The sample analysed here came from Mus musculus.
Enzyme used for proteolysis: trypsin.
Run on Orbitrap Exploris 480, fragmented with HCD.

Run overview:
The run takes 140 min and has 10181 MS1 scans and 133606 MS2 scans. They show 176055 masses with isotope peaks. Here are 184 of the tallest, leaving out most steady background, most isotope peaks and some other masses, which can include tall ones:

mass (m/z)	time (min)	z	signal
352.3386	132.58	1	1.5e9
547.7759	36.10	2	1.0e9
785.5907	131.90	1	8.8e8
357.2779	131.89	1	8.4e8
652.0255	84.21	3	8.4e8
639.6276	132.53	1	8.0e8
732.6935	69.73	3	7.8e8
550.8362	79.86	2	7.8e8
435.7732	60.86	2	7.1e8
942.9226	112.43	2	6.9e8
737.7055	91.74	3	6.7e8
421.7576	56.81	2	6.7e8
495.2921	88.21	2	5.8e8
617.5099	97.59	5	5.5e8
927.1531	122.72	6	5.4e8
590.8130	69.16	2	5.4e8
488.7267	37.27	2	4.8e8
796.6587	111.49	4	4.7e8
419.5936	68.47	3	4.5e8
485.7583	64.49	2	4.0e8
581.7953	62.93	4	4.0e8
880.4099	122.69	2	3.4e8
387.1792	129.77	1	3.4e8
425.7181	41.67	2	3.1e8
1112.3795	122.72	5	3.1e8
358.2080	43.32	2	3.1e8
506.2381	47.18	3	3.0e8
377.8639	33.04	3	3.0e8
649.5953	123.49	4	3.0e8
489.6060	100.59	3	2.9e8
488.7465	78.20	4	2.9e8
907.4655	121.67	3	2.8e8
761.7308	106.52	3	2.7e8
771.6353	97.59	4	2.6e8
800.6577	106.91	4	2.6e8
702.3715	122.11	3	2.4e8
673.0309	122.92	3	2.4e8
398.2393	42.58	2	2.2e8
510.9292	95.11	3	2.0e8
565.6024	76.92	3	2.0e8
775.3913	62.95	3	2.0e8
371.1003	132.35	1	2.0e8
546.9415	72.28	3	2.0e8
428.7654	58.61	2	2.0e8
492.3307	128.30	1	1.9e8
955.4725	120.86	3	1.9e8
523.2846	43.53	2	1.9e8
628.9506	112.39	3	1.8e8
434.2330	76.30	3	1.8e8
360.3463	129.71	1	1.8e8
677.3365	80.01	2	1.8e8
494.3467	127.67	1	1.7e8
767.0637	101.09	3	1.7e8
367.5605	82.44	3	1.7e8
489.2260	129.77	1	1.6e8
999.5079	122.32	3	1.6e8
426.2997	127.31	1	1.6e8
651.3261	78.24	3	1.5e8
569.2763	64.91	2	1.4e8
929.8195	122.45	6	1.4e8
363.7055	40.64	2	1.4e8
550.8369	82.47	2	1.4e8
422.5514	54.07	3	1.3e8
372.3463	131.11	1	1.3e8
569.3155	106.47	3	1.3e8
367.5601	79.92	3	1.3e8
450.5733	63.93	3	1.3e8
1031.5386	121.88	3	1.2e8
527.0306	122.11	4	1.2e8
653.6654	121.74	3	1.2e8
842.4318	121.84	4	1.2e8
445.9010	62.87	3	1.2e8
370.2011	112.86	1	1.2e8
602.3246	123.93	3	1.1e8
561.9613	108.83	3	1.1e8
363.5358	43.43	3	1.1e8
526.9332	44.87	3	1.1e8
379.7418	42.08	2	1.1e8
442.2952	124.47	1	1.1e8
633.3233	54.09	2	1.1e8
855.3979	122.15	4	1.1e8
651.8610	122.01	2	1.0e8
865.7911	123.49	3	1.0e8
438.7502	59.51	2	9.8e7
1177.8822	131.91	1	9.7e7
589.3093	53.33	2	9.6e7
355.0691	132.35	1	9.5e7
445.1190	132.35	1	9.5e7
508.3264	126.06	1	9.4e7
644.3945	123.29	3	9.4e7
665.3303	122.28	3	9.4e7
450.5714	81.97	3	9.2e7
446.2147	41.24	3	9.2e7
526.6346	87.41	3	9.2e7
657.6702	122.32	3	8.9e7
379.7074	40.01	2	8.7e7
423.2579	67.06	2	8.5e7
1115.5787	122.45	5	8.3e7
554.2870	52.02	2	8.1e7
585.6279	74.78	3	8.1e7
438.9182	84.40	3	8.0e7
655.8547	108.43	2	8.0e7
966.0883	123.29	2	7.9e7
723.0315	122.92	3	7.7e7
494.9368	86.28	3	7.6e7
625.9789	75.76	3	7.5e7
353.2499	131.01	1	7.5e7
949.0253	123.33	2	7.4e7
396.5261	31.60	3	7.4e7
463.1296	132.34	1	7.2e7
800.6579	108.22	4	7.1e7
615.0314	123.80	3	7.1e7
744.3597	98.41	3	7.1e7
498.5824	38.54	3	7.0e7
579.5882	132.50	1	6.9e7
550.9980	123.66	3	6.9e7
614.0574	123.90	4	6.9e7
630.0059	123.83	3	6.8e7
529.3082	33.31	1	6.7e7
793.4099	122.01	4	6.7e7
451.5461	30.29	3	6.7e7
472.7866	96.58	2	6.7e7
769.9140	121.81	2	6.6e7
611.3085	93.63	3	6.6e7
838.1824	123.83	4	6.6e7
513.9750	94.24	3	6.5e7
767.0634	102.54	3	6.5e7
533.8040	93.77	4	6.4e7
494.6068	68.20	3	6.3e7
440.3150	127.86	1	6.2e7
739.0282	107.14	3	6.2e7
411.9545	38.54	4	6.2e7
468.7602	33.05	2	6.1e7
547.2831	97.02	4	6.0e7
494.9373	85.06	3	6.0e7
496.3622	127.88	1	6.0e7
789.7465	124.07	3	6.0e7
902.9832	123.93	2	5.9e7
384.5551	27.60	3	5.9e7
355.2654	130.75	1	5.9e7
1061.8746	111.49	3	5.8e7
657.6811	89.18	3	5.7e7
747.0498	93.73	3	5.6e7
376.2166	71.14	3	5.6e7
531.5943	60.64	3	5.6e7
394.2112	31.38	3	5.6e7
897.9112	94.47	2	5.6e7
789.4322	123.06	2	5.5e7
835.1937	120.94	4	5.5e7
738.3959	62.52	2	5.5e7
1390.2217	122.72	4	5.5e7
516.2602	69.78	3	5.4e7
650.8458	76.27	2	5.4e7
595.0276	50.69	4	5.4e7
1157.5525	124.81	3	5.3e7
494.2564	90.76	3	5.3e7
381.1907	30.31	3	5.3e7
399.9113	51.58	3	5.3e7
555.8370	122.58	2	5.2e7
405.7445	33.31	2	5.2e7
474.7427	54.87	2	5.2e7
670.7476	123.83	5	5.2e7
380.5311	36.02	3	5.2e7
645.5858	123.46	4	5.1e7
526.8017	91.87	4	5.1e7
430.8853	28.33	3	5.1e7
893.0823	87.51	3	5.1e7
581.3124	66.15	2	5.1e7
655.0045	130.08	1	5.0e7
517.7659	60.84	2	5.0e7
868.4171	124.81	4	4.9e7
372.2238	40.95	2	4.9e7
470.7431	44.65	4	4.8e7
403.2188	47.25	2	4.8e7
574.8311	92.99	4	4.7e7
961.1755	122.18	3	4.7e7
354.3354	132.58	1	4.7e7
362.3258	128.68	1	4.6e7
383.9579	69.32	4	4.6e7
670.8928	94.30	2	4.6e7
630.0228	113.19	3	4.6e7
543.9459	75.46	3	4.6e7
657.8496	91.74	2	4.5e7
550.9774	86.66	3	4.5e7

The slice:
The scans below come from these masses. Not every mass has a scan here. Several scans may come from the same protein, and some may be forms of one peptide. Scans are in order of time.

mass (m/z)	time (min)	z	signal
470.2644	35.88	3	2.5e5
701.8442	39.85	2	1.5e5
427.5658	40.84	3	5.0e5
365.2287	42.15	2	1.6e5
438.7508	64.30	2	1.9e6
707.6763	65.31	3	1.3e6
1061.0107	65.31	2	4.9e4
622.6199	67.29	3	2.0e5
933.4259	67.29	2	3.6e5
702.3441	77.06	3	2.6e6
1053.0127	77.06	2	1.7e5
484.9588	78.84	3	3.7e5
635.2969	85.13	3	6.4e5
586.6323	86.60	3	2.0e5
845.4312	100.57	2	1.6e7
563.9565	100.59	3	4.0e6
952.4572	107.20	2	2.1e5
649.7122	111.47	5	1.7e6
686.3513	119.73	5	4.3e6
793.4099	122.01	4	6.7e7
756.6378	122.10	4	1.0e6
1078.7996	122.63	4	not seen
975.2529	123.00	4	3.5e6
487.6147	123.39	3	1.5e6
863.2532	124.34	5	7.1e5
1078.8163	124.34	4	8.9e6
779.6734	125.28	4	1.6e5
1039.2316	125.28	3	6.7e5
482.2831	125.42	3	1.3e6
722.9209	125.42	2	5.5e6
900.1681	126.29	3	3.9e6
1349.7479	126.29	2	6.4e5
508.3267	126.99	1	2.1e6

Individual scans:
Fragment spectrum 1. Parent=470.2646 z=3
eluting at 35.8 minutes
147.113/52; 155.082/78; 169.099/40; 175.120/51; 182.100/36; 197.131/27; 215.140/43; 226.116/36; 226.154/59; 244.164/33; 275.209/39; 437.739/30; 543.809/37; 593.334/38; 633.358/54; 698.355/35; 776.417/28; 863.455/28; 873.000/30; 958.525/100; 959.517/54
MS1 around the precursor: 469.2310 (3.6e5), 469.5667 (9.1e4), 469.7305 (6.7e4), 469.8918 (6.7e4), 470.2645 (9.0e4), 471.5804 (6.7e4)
Fragment annotation: 147.113 is y1, 275.209 is y2, 633.358 is y6, 958.525 is y9, 543.809 is y10(2+), 155.082 is b2, 226.116 is b3, 776.417 is b8, 863.455 is b9, 169.099 is int PA, 226.154 is int PK
Potential peptides:
1. GPAPKPDLSAAEKK | secure

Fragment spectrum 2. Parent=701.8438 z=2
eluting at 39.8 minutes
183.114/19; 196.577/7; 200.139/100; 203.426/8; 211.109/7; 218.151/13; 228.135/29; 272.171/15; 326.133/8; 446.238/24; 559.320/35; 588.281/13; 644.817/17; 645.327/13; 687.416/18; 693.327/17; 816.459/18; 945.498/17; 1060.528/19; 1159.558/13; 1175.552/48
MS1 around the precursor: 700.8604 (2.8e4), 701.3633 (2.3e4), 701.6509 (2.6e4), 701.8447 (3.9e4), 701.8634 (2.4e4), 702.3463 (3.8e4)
Fragment annotation: 218.151 is y2, 446.238 is y4, 559.320 is y5, 687.416 is y6, 816.459 is y7, 945.498 is y8, 1060.528 is y9, 1175.552 is y10, 588.281 is y10(2+), 644.817 is y11(2+), 228.135 is b2, 211.109 is b2-17, 326.133 is b3-17, 200.139 is a2, 693.327 is parent-17(2+)
Potential peptides:
1. NLDDEEKLNNAK | secure

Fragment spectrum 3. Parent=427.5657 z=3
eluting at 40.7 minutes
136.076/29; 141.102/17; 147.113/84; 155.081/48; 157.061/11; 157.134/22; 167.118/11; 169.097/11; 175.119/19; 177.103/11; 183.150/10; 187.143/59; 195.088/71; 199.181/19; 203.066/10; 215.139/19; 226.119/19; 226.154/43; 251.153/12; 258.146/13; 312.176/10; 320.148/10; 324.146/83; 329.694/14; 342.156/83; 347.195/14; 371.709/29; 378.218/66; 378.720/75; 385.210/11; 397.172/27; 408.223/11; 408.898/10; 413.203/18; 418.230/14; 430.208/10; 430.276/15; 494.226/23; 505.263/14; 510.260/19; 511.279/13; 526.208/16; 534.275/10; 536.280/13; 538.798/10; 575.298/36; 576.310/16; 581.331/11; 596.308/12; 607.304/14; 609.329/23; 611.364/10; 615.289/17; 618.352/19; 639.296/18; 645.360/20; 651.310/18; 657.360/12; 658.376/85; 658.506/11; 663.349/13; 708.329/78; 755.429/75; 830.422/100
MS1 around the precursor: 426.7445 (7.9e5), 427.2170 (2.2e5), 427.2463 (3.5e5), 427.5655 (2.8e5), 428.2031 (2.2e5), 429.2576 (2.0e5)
Relative to scan 1, the neutral mass is about 128.10 Da lighter. Shared peaks include that scan's b2, b3 and y1. Moved by the same mass: that scan's y6 to 505.263 (y5 here), y9 to 830.422 (y8 here).
Fragment annotation: 147.113 is y1, 347.195 is y3, 418.230 is y4, 505.263 is y5, 618.352 is y6, 830.422 is y8, 155.081 is b2, 226.119 is b3, 663.349 is b7, 258.146 is y2-18
Potential peptides:
1. GPAPKPDLSAAEK | secure

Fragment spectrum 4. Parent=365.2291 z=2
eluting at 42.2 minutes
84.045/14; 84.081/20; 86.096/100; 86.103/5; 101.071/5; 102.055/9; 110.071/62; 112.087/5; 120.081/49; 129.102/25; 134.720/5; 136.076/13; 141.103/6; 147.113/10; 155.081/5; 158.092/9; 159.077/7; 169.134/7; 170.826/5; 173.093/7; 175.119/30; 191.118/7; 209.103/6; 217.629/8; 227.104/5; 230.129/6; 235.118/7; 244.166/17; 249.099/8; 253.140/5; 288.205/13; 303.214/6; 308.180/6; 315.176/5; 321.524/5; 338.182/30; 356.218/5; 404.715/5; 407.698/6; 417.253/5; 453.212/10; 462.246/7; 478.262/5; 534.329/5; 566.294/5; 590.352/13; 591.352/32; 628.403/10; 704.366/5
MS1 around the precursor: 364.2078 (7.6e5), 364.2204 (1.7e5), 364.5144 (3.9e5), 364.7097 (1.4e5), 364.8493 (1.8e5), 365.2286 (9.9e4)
Fragment annotation: 147.113 is y1, 244.166 is y2, 628.403 is y6, 159.077 is b2, 129.102 is y1-18, 356.218 is parent-18(2+), 84.081 is K-17 immonium, 86.096 is L/I immonium
Potential peptides:
1. TGLITPK | uncertain

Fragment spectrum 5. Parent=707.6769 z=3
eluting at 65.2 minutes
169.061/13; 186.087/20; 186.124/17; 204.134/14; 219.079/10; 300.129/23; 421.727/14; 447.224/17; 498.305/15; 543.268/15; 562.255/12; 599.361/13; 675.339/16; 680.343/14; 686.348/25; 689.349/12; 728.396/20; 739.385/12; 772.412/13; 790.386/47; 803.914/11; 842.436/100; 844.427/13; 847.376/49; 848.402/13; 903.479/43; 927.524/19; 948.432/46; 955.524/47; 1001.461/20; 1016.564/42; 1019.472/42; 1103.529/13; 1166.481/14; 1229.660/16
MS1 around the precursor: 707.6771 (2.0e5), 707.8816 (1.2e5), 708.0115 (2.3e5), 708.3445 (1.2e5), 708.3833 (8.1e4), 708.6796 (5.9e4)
Fragment annotation: 204.134 is y2, 447.224 is y4, 562.255 is y5, 675.339 is y6, 847.376 is y8, 948.432 is y9, 1019.472 is y10, 1166.481 is y11, 498.305 is b4, 599.361 is b5, 728.396 is b6, 842.436 is b7, 421.727 is b7(2+), 955.524 is b8, 186.124 is y2-18, 1001.461 is y10-18, 543.268 is b9-17(2+), 927.524 is a8, 686.348 is parent-64(3+), 219.079 is int M(ox)A
Potential peptides:
1. VREITENLM(ox)ATGDLDQDGK | secure

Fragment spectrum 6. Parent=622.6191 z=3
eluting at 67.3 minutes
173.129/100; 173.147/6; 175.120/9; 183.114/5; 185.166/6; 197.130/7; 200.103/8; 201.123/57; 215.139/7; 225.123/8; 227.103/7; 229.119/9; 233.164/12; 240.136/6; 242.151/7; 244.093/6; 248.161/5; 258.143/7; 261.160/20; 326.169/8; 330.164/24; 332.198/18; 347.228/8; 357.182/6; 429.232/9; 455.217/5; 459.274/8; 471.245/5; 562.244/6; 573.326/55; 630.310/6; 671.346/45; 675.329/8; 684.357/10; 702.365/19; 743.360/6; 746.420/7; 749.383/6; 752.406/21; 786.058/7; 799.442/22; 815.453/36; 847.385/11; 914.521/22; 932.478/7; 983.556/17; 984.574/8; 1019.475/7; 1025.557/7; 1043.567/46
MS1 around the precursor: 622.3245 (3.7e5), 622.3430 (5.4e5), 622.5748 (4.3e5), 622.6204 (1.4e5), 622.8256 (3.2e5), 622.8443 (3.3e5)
Fragment annotation: 562.244 is y5, 675.329 is y6, 847.385 is b7, 1019.475 is b9, 225.123 is b2-18, 326.169 is b3-18, 455.217 is b4-18, 215.139 is a2
Potential peptides:
1. EITENLM(ox)ATGDLDQDGK | probable
Another precursor seems to contribute: TVEVLEPEVTK, charge 2, m/z 622.34; its peaks: 201.123 is b2, 248.161 is y2, 330.164 is b3, 347.228 is y3, 429.232 is b4, 573.326 is y5, 702.365 is y6, 815.453 is y7, 914.521 is y8, 1043.567 is y9

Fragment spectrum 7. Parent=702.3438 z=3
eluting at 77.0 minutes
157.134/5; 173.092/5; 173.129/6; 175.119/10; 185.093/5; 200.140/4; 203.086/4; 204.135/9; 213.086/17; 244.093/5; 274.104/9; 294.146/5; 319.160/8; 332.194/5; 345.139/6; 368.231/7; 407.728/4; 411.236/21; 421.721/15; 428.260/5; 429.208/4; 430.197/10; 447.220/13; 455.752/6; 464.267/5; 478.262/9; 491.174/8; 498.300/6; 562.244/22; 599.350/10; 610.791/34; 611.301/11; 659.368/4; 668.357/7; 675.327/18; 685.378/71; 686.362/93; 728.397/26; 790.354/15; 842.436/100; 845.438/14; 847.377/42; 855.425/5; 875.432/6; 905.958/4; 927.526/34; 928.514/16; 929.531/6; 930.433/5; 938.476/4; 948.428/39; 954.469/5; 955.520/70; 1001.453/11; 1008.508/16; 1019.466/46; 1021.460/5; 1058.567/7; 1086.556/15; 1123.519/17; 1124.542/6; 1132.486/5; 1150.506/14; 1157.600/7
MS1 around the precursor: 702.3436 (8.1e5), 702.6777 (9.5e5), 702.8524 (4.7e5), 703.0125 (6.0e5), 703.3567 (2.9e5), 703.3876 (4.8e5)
Relative to scan 5, the neutral mass is about 16.00 Da lighter. Shared peaks include scan 5's b8, y2, y4, y5, y6, y8, y9 and y10. Moved by the same mass: that scan's y11 to 1150.506.
Fragment annotation: 204.135 is y2, 319.160 is y3, 447.220 is y4, 562.244 is y5, 675.327 is y6, 790.354 is y7, 847.377 is y8, 948.428 is y9, 1019.466 is y10, 1150.506 is y11, 498.300 is b4, 599.350 is b5, 728.397 is b6, 842.436 is b7, 421.721 is b7(2+), 955.520 is b8, 478.262 is b8(2+), 1086.556 is b9, 1157.600 is b10, 429.208 is y4-18, 430.197 is y4-17, 1001.453 is y10-18, 1132.486 is y11-18, 938.476 is b8-17, 927.526 is a8, 1058.567 is a9, 173.092 is int AT, 203.086 is int MA, 244.093 is int EN, 274.104 is int TGD, 345.139 is int TEN
Potential peptides:
1. VREITENLMATGDLDQDGK | secure
Another precursor seems to contribute: LAPDYDALDVANK, charge 2, m/z 702.85; its peaks: 332.194 is y3, 659.368 is y6, 845.438 is y8, 1123.519 is y10

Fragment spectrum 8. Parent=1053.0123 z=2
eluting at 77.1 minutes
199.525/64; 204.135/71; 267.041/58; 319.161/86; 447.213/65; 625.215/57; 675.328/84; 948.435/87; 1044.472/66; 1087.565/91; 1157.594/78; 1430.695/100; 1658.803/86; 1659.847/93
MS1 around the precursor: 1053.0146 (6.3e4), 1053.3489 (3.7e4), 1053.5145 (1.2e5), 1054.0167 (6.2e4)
Same neutral mass as scan 7, at another charge and at about the same time. The peaks in common include scan 7's b10, y2, y3, y4, y6 and y9.
Fragment annotation: 204.135 is y2, 319.161 is y3, 447.213 is y4, 675.328 is y6, 948.435 is y9, 1157.594 is b10, 1430.695 is b13, 1658.803 is b15
Potential peptides:
1. VREITENLMATGDLDQDGK | probable

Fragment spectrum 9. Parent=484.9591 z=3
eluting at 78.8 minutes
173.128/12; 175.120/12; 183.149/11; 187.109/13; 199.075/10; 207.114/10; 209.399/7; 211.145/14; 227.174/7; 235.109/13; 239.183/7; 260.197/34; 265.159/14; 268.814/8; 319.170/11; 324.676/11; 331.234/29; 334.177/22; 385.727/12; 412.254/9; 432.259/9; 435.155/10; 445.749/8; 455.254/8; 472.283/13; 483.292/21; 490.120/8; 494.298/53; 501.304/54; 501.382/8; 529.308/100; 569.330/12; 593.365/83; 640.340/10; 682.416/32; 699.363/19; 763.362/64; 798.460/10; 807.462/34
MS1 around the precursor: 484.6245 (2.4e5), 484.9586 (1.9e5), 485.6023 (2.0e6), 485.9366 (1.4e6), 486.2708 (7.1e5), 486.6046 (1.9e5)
Fragment annotation: 175.120 is y1, 319.170 is y3, 432.259 is y4, 529.308 is y5, 265.159 is y5(2+), 385.727 is y7(2+), 569.330 is b5, 682.416 is b6, 640.340 is y6-17
Potential peptides:
1. TEKPLILQPLGSR at M+1 | secure

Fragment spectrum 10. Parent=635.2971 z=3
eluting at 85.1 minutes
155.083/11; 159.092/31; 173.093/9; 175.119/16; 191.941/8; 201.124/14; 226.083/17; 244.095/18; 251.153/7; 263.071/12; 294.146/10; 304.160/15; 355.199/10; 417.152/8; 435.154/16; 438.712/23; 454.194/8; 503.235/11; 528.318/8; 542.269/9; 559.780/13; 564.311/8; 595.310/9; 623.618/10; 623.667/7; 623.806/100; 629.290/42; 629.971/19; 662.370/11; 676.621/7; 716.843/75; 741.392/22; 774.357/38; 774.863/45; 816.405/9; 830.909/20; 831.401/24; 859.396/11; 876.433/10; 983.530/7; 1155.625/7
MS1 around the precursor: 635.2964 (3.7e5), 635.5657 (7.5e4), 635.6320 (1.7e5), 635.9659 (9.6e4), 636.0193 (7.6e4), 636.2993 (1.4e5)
Fragment annotation: 175.119 is y1, 304.160 is y2, 876.433 is y7, 438.712 is y7(2+), 503.235 is y8(2+), 559.780 is y9(2+), 623.806 is y11(2+), 716.843 is y12(2+), 774.357 is y13(2+), 830.909 is y14(2+), 244.095 is b2, 859.396 is y7-17, 226.083 is b2-18, 454.194 is b4-18, 629.290 is parent-18(3+), 159.092 is W immonium, 774.863 is y13(2+)+i
Potential peptides:
1. QDIDWGALEGETREER | secure

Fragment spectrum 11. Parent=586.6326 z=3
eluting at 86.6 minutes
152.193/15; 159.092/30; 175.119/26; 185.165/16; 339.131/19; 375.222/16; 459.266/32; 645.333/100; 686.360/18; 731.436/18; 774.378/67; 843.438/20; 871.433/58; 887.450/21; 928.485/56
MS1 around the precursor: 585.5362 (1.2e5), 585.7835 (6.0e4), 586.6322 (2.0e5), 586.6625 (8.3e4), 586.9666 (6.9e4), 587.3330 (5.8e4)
Fragment annotation: 175.119 is y1, 459.266 is y4, 645.333 is y6, 774.378 is y7, 887.450 is y8, 871.433 is b7, 843.438 is a7, 159.092 is W immonium
Potential peptides:
1. KLQEEGWLEGELNGR | probable

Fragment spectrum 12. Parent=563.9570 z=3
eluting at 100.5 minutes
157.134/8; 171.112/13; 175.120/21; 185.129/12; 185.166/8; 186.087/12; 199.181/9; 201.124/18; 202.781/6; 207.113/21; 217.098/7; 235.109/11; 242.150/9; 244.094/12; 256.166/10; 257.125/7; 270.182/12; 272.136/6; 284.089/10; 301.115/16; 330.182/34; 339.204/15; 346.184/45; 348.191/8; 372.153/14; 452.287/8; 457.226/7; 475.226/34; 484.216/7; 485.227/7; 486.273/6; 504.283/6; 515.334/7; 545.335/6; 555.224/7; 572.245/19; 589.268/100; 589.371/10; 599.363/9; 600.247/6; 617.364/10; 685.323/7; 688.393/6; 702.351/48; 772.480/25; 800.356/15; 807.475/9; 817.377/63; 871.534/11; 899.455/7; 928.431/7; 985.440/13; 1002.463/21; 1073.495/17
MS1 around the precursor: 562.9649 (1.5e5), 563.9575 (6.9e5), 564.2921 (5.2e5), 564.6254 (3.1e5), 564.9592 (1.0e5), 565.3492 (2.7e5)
Fragment annotation: 175.120 is y1, 346.184 is y3, 475.226 is y4, 589.268 is y5, 702.351 is y6, 817.377 is y7, 1002.463 is y9, 1073.495 is y10, 235.109 is b2, 348.191 is b3, 504.283 is b5, 617.364 is b6, 688.393 is b7, 272.136 is y2-17, 572.245 is y5-17, 685.323 is y6-17, 800.356 is y7-17, 985.440 is y9-17, 217.098 is b2-18, 330.182 is b3-18, 486.273 is b5-18, 599.363 is b6-18, 207.113 is a2, 589.371 is a6, 157.134 is int IA-28, 171.112 is int GI, 185.129 is int IA, 186.087 is int GQ, 201.124 is int SL, 242.150 is int GIA, 244.094 is int QD, 257.125 is int AGQ, 270.182 is int LVG, 301.115 is int GQD, 372.153 is int AGQD
Potential peptides:
1. FSLVGIAGQDLNEGNR | secure

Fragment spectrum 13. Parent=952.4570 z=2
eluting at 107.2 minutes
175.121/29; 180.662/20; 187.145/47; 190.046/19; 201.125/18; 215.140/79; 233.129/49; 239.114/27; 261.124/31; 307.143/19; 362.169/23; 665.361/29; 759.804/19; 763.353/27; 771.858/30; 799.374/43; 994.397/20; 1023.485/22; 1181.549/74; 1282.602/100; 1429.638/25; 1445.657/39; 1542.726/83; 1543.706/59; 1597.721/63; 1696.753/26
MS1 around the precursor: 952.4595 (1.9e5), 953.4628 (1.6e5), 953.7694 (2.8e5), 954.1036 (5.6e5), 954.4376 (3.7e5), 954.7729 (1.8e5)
Fragment annotation: 175.121 is y1, 665.361 is y5, 1023.485 is y8, 1181.549 is y10, 1282.602 is y11, 1445.657 is y12, 1542.726 is y13, 771.858 is y13(2+), 215.140 is b2, 763.353 is y6-17, 187.145 is a2, 233.129 is int PY-28, 261.124 is int PY
Potential peptides:
1. TLFPYTGTNEDELTFR | secure

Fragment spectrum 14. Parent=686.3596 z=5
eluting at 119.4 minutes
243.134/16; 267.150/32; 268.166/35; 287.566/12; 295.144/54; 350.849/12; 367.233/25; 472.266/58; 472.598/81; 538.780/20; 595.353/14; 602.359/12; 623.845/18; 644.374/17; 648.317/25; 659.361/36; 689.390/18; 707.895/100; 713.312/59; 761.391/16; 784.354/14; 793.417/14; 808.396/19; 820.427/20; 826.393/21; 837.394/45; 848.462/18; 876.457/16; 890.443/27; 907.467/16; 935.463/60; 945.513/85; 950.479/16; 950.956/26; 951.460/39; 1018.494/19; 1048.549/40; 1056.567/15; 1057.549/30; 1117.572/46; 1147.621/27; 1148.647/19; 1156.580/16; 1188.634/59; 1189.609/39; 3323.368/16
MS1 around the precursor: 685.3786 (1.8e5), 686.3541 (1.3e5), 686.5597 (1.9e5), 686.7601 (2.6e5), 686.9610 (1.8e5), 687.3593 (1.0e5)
Fragment annotation: 602.359 is y5, 689.390 is y6, 820.427 is y7, 935.463 is y8, 1048.549 is y9, 1147.621 is y10, 623.845 is y11(2+), 659.361 is y12(2+), 707.895 is y13(2+), 472.266 is y13(3+), 648.317 is b5, 761.391 is b6, 890.443 is b7, 1018.494 is b8, 1117.572 is b9, 793.417 is b14(2+), 950.956 is b17(2+), 848.462 is y16-18(2+), 243.134 is int LE, 268.166 is int VAP, 367.233 is int PAVV, 472.598 is y13(3+)+i, 951.460 is b17(2+)+i
Potential peptides:
1. AYYHLLEQVAPKGDEEGIPAVVIDMSGLREK | secure

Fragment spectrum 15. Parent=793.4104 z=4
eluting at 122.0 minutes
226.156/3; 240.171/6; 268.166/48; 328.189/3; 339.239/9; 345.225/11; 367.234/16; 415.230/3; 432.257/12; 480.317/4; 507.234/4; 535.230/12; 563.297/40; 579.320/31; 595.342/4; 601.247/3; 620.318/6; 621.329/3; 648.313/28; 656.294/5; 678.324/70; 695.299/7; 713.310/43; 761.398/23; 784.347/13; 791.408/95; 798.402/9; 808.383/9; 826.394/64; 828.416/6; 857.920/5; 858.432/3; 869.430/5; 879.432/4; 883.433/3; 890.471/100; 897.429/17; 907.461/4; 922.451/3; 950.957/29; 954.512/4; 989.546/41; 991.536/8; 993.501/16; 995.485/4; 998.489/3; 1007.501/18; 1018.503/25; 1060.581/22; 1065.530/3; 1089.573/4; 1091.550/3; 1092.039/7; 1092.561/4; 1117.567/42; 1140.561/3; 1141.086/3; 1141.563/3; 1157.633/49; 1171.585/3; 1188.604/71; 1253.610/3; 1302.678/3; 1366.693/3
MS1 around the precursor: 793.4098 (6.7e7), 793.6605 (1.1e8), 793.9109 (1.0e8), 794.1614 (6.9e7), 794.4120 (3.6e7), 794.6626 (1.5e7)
Against scan 14, this peptide measures about 257.15 Da lighter. Recurring here: that scan's b5, b6, b8, b9 and b17(2+). Shifted by that mass, divided by the ion's charge: scan 14's y8 to 678.324 (y6 here), y9 to 791.408 (y7 here), y10 to 890.471 (y8 here), y13(2+) to 579.320 (y11(2+) here).
Fragment annotation: 345.225 is y3, 432.257 is y4, 563.297 is y5, 678.324 is y6, 791.408 is y7, 890.471 is y8, 989.546 is y9, 1060.581 is y10, 1157.633 is y11, 579.320 is y11(2+), 879.432 is y17(2+), 535.230 is b4, 648.313 is b5, 761.398 is b6, 1018.503 is b8, 1117.567 is b9, 1188.604 is b10, 857.920 is b15(2+), 922.451 is b16(2+), 950.957 is b17(2+), 1007.501 is b18(2+), 1091.550 is b20(2+), 1141.086 is b21(2+), 415.230 is y4-17, 1171.585 is b10-17, 998.489 is b18-18(2+), 507.234 is a4, 620.318 is a5, 1089.573 is a9, 226.156 is int PK, 268.166 is int VAP, 328.189 is int VID, 367.234 is int PAVV, 480.317 is int PAVVI, 595.342 is int PAVVID
Potential peptides:
1. AYYHLLEQVAPKGDEEGIPAVVIDMSGLR | secure

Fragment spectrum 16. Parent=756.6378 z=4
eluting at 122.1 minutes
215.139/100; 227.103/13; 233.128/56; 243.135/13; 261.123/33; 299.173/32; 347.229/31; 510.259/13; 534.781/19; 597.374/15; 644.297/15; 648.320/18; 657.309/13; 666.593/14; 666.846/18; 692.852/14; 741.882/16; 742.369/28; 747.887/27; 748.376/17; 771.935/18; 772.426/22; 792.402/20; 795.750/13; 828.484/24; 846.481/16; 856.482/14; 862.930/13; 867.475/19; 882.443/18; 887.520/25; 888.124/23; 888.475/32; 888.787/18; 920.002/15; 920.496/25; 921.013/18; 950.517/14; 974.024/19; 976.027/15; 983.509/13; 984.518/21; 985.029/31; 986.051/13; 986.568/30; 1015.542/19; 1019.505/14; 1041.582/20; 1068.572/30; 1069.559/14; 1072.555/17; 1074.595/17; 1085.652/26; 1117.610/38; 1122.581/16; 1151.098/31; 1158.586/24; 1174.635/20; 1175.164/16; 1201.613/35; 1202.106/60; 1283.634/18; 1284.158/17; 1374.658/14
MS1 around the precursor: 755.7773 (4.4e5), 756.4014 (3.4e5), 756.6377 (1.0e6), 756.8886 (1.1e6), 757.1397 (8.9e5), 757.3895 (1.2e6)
Fragment annotation: 347.229 is y3, 597.374 is y5, 771.935 is y13(2+), 828.484 is y14(2+), 950.517 is y16(2+), 1122.581 is y19(2+), 1151.098 is y20(2+), 1201.613 is y21(2+), 888.124 is y23(3+), 215.139 is b2, 1202.106 is y21(2+)+i
Potential peptides:
1. TLFPYTGTNEDELTFREGEIIHLISK | probable

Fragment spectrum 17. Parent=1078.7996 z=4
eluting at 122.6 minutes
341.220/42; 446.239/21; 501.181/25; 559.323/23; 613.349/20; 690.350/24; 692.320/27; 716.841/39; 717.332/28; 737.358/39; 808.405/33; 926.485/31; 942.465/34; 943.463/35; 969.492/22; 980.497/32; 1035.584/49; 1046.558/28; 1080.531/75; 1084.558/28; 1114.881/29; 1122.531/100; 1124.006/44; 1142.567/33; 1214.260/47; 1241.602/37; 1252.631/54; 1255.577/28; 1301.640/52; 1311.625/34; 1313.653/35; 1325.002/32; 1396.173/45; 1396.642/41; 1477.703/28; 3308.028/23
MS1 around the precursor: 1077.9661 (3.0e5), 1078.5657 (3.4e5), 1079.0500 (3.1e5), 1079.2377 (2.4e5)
Fragment annotation: 690.350 is y5, 716.841 is y12(2+), 1311.625 is y22(2+), 1114.881 is y28(3+), 1214.260 is y31(3+), 341.220 is b3, 559.323 is b5, 446.239 is int NLAF
Potential peptides:
1. LNLAFIANLFNKYPALHKPENQDIDWGALEGETREER | uncertain

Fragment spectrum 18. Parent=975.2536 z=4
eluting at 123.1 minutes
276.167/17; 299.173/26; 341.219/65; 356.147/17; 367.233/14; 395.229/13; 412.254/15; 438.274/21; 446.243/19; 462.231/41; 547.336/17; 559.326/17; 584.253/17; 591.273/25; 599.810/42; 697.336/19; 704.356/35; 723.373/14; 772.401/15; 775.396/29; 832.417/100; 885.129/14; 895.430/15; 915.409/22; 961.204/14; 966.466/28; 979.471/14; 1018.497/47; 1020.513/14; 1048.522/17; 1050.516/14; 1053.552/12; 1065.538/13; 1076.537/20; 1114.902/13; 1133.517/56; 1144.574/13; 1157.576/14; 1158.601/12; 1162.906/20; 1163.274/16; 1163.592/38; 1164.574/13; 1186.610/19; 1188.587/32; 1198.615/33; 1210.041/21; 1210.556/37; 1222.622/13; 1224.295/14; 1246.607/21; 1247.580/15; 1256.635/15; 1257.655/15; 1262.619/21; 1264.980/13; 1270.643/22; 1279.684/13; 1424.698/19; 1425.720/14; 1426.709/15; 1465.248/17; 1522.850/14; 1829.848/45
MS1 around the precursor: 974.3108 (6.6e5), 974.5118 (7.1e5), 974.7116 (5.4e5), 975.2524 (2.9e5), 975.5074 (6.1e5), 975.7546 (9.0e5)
Fragment annotation: 276.167 is y2, 462.231 is y4, 591.273 is y5, 704.356 is y6, 775.396 is y7, 832.417 is y8, 1018.497 is y9, 1133.517 is y10, 1246.607 is y11, 1829.848 is y16, 915.409 is y16(2+), 979.471 is y17(2+), 1188.587 is y21(2+), 1162.906 is y30(3+), 1186.610 is y31(3+), 1224.295 is y32(3+), 341.219 is b3, 412.254 is b4, 559.326 is b5, 1522.850 is b13, 1065.538 is b28(3+), 395.229 is b4-17, 299.173 is int NLA, 446.243 is int NLAF, 547.336 is int PALHK
Potential peptides:
1. LNLAFIANLFNKYPALHKPENQDIDWGALEGETR | probable

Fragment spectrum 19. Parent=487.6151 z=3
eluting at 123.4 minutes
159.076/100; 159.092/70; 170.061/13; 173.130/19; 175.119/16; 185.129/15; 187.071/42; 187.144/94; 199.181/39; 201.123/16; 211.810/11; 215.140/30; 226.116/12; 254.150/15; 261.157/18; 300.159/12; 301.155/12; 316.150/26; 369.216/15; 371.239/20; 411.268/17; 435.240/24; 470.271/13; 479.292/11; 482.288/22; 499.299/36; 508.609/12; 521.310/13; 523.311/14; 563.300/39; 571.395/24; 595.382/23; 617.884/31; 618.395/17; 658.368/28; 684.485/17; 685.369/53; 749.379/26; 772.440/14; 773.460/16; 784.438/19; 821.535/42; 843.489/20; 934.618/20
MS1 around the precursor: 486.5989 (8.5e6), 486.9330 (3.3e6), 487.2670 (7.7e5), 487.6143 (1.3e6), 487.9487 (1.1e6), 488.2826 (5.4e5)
Fragment annotation: 175.119 is y1, 435.240 is y3, 563.300 is y4, 749.379 is y5, 215.140 is b2, 371.239 is y3-64, 499.299 is y4-64, 595.382 is b6-18, 187.144 is a2, 159.092 is W immonium
Potential peptides:
1. TLTLALVWQLM(ox)R | probable

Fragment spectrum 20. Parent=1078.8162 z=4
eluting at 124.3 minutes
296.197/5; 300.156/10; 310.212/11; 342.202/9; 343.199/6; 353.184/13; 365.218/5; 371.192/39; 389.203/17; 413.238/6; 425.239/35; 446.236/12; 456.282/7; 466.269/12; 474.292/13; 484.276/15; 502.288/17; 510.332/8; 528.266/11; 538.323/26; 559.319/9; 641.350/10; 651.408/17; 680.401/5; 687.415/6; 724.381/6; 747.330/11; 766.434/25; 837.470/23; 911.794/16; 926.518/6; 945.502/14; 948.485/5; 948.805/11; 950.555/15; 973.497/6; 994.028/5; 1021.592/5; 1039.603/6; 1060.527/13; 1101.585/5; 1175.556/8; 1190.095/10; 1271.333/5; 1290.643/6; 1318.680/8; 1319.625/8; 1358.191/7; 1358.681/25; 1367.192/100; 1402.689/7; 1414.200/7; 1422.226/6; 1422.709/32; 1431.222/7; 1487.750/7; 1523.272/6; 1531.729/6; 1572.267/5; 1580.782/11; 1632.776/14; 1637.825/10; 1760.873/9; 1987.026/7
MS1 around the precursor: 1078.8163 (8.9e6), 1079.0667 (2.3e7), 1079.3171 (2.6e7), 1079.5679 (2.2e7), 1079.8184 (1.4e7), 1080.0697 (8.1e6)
Against scan 2, the neutral mass is about 2909.56 Da heavier. Shared peaks include that scan's y4, y5, y6, y8, y9 and y10.
Fragment annotation: 446.236 is y4, 559.319 is y5, 687.415 is y6, 945.502 is y8, 1060.527 is y9, 1175.556 is y10, 1402.689 is y12, 1531.729 is y13, 1632.776 is y14, 1760.873 is y15, 1987.026 is y17, 994.028 is y17(2+), 1190.095 is y20(2+), 1367.192 is y24(2+), 911.794 is y24(3+), 1431.222 is y25(2+), 1487.750 is y26(2+), 1523.272 is y27(2+), 1580.782 is y28(2+), 389.203 is b4, 502.288 is b5, 926.518 is b9, 1039.603 is b10, 1358.191 is y24-18(2+), 1358.681 is y24-17(2+), 1422.226 is y25-18(2+), 1422.709 is y25-17(2+), 1572.267 is y28-17(2+), 371.192 is b4-18, 484.276 is b5-18, 680.401 is b7-18, 1021.592 is b10-18, 474.292 is a5, 300.156 is int IDA, 310.212 is int LPV, 342.202 is int LDL, 413.238 is int LIDA, 425.239 is int PVLD, 538.323 is int PVLDL, 651.408 is int PVLDLI
Potential peptides:
1. ISTSLPVLDLIDAIQPGSINYDLLKTENLDDEEKLNNAK | secure

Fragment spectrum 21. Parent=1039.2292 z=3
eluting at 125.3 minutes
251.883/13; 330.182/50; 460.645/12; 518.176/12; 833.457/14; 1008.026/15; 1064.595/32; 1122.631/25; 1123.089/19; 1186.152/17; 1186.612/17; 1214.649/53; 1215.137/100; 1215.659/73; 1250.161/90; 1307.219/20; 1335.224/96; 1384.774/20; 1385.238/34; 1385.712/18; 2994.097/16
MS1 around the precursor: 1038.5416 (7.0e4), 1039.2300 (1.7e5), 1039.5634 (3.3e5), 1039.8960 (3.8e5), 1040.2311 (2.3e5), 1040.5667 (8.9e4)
Fragment annotation: 1008.026 is y17(2+), 1064.595 is y18(2+), 1186.152 is y20(2+), 1214.649 is y21(2+), 1250.161 is y22(2+), 1335.224 is y24(2+), 1384.774 is y25(2+), 1215.659 is b12, 330.182 is b3-18
Potential peptides:
1. FSLVGIAGQDLNEGNRTLTLALVWQLMR | probable

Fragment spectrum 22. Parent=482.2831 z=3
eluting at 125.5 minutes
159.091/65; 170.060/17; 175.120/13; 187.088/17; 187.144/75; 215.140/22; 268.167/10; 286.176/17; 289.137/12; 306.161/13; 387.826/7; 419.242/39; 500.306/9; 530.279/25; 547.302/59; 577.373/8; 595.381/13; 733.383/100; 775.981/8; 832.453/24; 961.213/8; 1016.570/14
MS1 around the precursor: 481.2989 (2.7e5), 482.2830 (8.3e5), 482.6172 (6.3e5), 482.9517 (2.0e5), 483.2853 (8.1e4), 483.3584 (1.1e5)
Against scan 19, this peptide measures about 16.00 Da lighter. The peaks in common include scan 19's b2 and y1. Moved by the same mass: scan 19's y3 to 419.242, y4 to 547.302, y5 to 733.383.
Fragment annotation: 175.120 is y1, 306.161 is y2, 419.242 is y3, 547.302 is y4, 733.383 is y5, 832.453 is y6, 1016.570 is y8, 215.140 is b2, 500.306 is b5, 289.137 is y2-17, 530.279 is y4-17, 595.381 is b6-18, 187.144 is a2, 268.167 is int TLA-18, 286.176 is int TLA, 159.091 is W immonium
Potential peptides:
1. TLTLALVWQLMR | secure

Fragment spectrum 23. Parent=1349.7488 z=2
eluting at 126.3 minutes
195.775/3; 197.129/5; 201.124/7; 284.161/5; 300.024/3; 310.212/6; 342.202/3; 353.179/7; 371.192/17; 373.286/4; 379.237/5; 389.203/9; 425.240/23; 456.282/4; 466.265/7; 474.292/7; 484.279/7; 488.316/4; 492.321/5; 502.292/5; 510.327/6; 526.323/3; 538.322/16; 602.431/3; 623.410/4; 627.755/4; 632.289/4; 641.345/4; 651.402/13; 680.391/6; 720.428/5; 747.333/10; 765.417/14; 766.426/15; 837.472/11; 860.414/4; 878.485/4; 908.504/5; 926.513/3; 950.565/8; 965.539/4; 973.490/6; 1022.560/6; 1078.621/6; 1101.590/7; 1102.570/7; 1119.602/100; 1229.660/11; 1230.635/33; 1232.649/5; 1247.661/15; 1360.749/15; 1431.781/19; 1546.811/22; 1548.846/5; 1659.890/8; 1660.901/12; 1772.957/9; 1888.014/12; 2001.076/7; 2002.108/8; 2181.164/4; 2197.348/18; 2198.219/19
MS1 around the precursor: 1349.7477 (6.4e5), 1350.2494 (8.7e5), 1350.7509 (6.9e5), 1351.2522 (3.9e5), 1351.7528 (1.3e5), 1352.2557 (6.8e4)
Relative to scan 20, this peptide measures about 1613.75 Da lighter. The peaks in common include scan 20's b4, b5 and b9.
Fragment annotation: 373.286 is y3, 488.316 is y4, 765.417 is y6, 878.485 is y7, 965.539 is y8, 1022.560 is y9, 1119.602 is y10, 1247.661 is y11, 1360.749 is y12, 1431.781 is y13, 1546.811 is y14, 1659.890 is y15, 1772.957 is y16, 1888.014 is y17, 2001.076 is y18, 201.124 is b2, 389.203 is b4, 502.292 is b5, 926.513 is b9, 1101.590 is y10-18, 1102.570 is y10-17, 1229.660 is y11-18, 1230.635 is y11-17, 284.161 is b3-18, 371.192 is b4-18, 484.279 is b5-18, 680.391 is b7-18, 908.504 is b9-18, 474.292 is a5, 197.129 is int PV, 310.212 is int LPV, 342.202 is int LDL, 425.240 is int PVLD, 538.322 is int PVLDL, 1660.901 is y15+i
Potential peptides:
1. ISTSLPVLDLIDAIQPGSINYDLLK | secure

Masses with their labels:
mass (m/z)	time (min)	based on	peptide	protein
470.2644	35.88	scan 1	GPAPKPDLSAAEKK	Cd2ap
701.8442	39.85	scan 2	NLDDEEKLNNAK	Lcp1
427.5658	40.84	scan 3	GPAPKPDLSAAEK	Cd2ap
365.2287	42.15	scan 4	TGLITPK (only a guess)	Msh6, if the peptide is right
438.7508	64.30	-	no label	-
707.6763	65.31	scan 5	VREITENLM(ox)ATGDLDQDGK	Lcp1
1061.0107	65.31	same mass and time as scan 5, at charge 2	VREITENLM(ox)ATGDLDQDGK	Lcp1
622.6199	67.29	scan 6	EITENLM(ox)ATGDLDQDGK	Lcp1
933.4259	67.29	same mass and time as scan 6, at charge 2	EITENLM(ox)ATGDLDQDGK	Lcp1
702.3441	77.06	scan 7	VREITENLMATGDLDQDGK	Lcp1
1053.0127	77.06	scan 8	VREITENLMATGDLDQDGK	Lcp1
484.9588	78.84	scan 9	TEKPLILQPLGSR at M+1	Cd2ap
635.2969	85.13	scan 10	QDIDWGALEGETREER	Lcp1
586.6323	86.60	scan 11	KLQEEGWLEGELNGR	Cd2ap
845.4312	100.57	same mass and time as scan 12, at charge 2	FSLVGIAGQDLNEGNR	Lcp1
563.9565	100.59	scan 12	FSLVGIAGQDLNEGNR	Lcp1
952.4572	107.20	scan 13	TLFPYTGTNEDELTFR	Cd2ap
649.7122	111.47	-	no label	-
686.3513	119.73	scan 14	AYYHLLEQVAPKGDEEGIPAVVIDMSGLREK	Lcp1
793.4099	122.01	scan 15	AYYHLLEQVAPKGDEEGIPAVVIDMSGLR	Lcp1
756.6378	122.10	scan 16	TLFPYTGTNEDELTFREGEIIHLISK	Cd2ap
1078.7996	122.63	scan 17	LNLAFIANLFNKYPALHKPENQDIDWGALEGETREER (uncertain)	Lcp1, if the peptide is right
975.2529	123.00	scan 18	LNLAFIANLFNKYPALHKPENQDIDWGALEGETR	Lcp1
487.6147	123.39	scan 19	TLTLALVWQLM(ox)R	Lcp1 (or a close relative)
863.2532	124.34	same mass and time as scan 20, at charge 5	ISTSLPVLDLIDAIQPGSINYDLLKTENLDDEEKLNNAK	Lcp1
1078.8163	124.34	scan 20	ISTSLPVLDLIDAIQPGSINYDLLKTENLDDEEKLNNAK	Lcp1
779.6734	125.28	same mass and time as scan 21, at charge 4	FSLVGIAGQDLNEGNRTLTLALVWQLMR	Lcp1
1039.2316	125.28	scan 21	FSLVGIAGQDLNEGNRTLTLALVWQLMR	Lcp1
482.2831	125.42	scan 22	TLTLALVWQLMR	Lcp1 (or a close relative)
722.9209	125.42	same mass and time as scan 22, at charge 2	TLTLALVWQLMR	Lcp1 (or a close relative)
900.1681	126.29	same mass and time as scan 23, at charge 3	ISTSLPVLDLIDAIQPGSINYDLLK	Lcp1
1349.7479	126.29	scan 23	ISTSLPVLDLIDAIQPGSINYDLLK	Lcp1
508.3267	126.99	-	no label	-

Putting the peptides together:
- Scans 1, 3, 9, 11, 13 and 16: 6 peptides of CD2-associated protein (Cd2ap, Q9JLQ0). These scans cover residues 31-45, 241-253, 276-301 and 347-360 of its 637 residues.
- Scans 2, 5, 6, 7, 8, 10, 12, 14, 15, 18, 19, 20, 21, 22 and 23: 12 peptides of Plastin-2 (Lcp1, Q61233). These scans cover residues 50-68, 298-328, 362-398, 473-500 and 546-584 of its 627 residues. 1 of the peptides could also come from a close relative. Scan 17 may belong here too.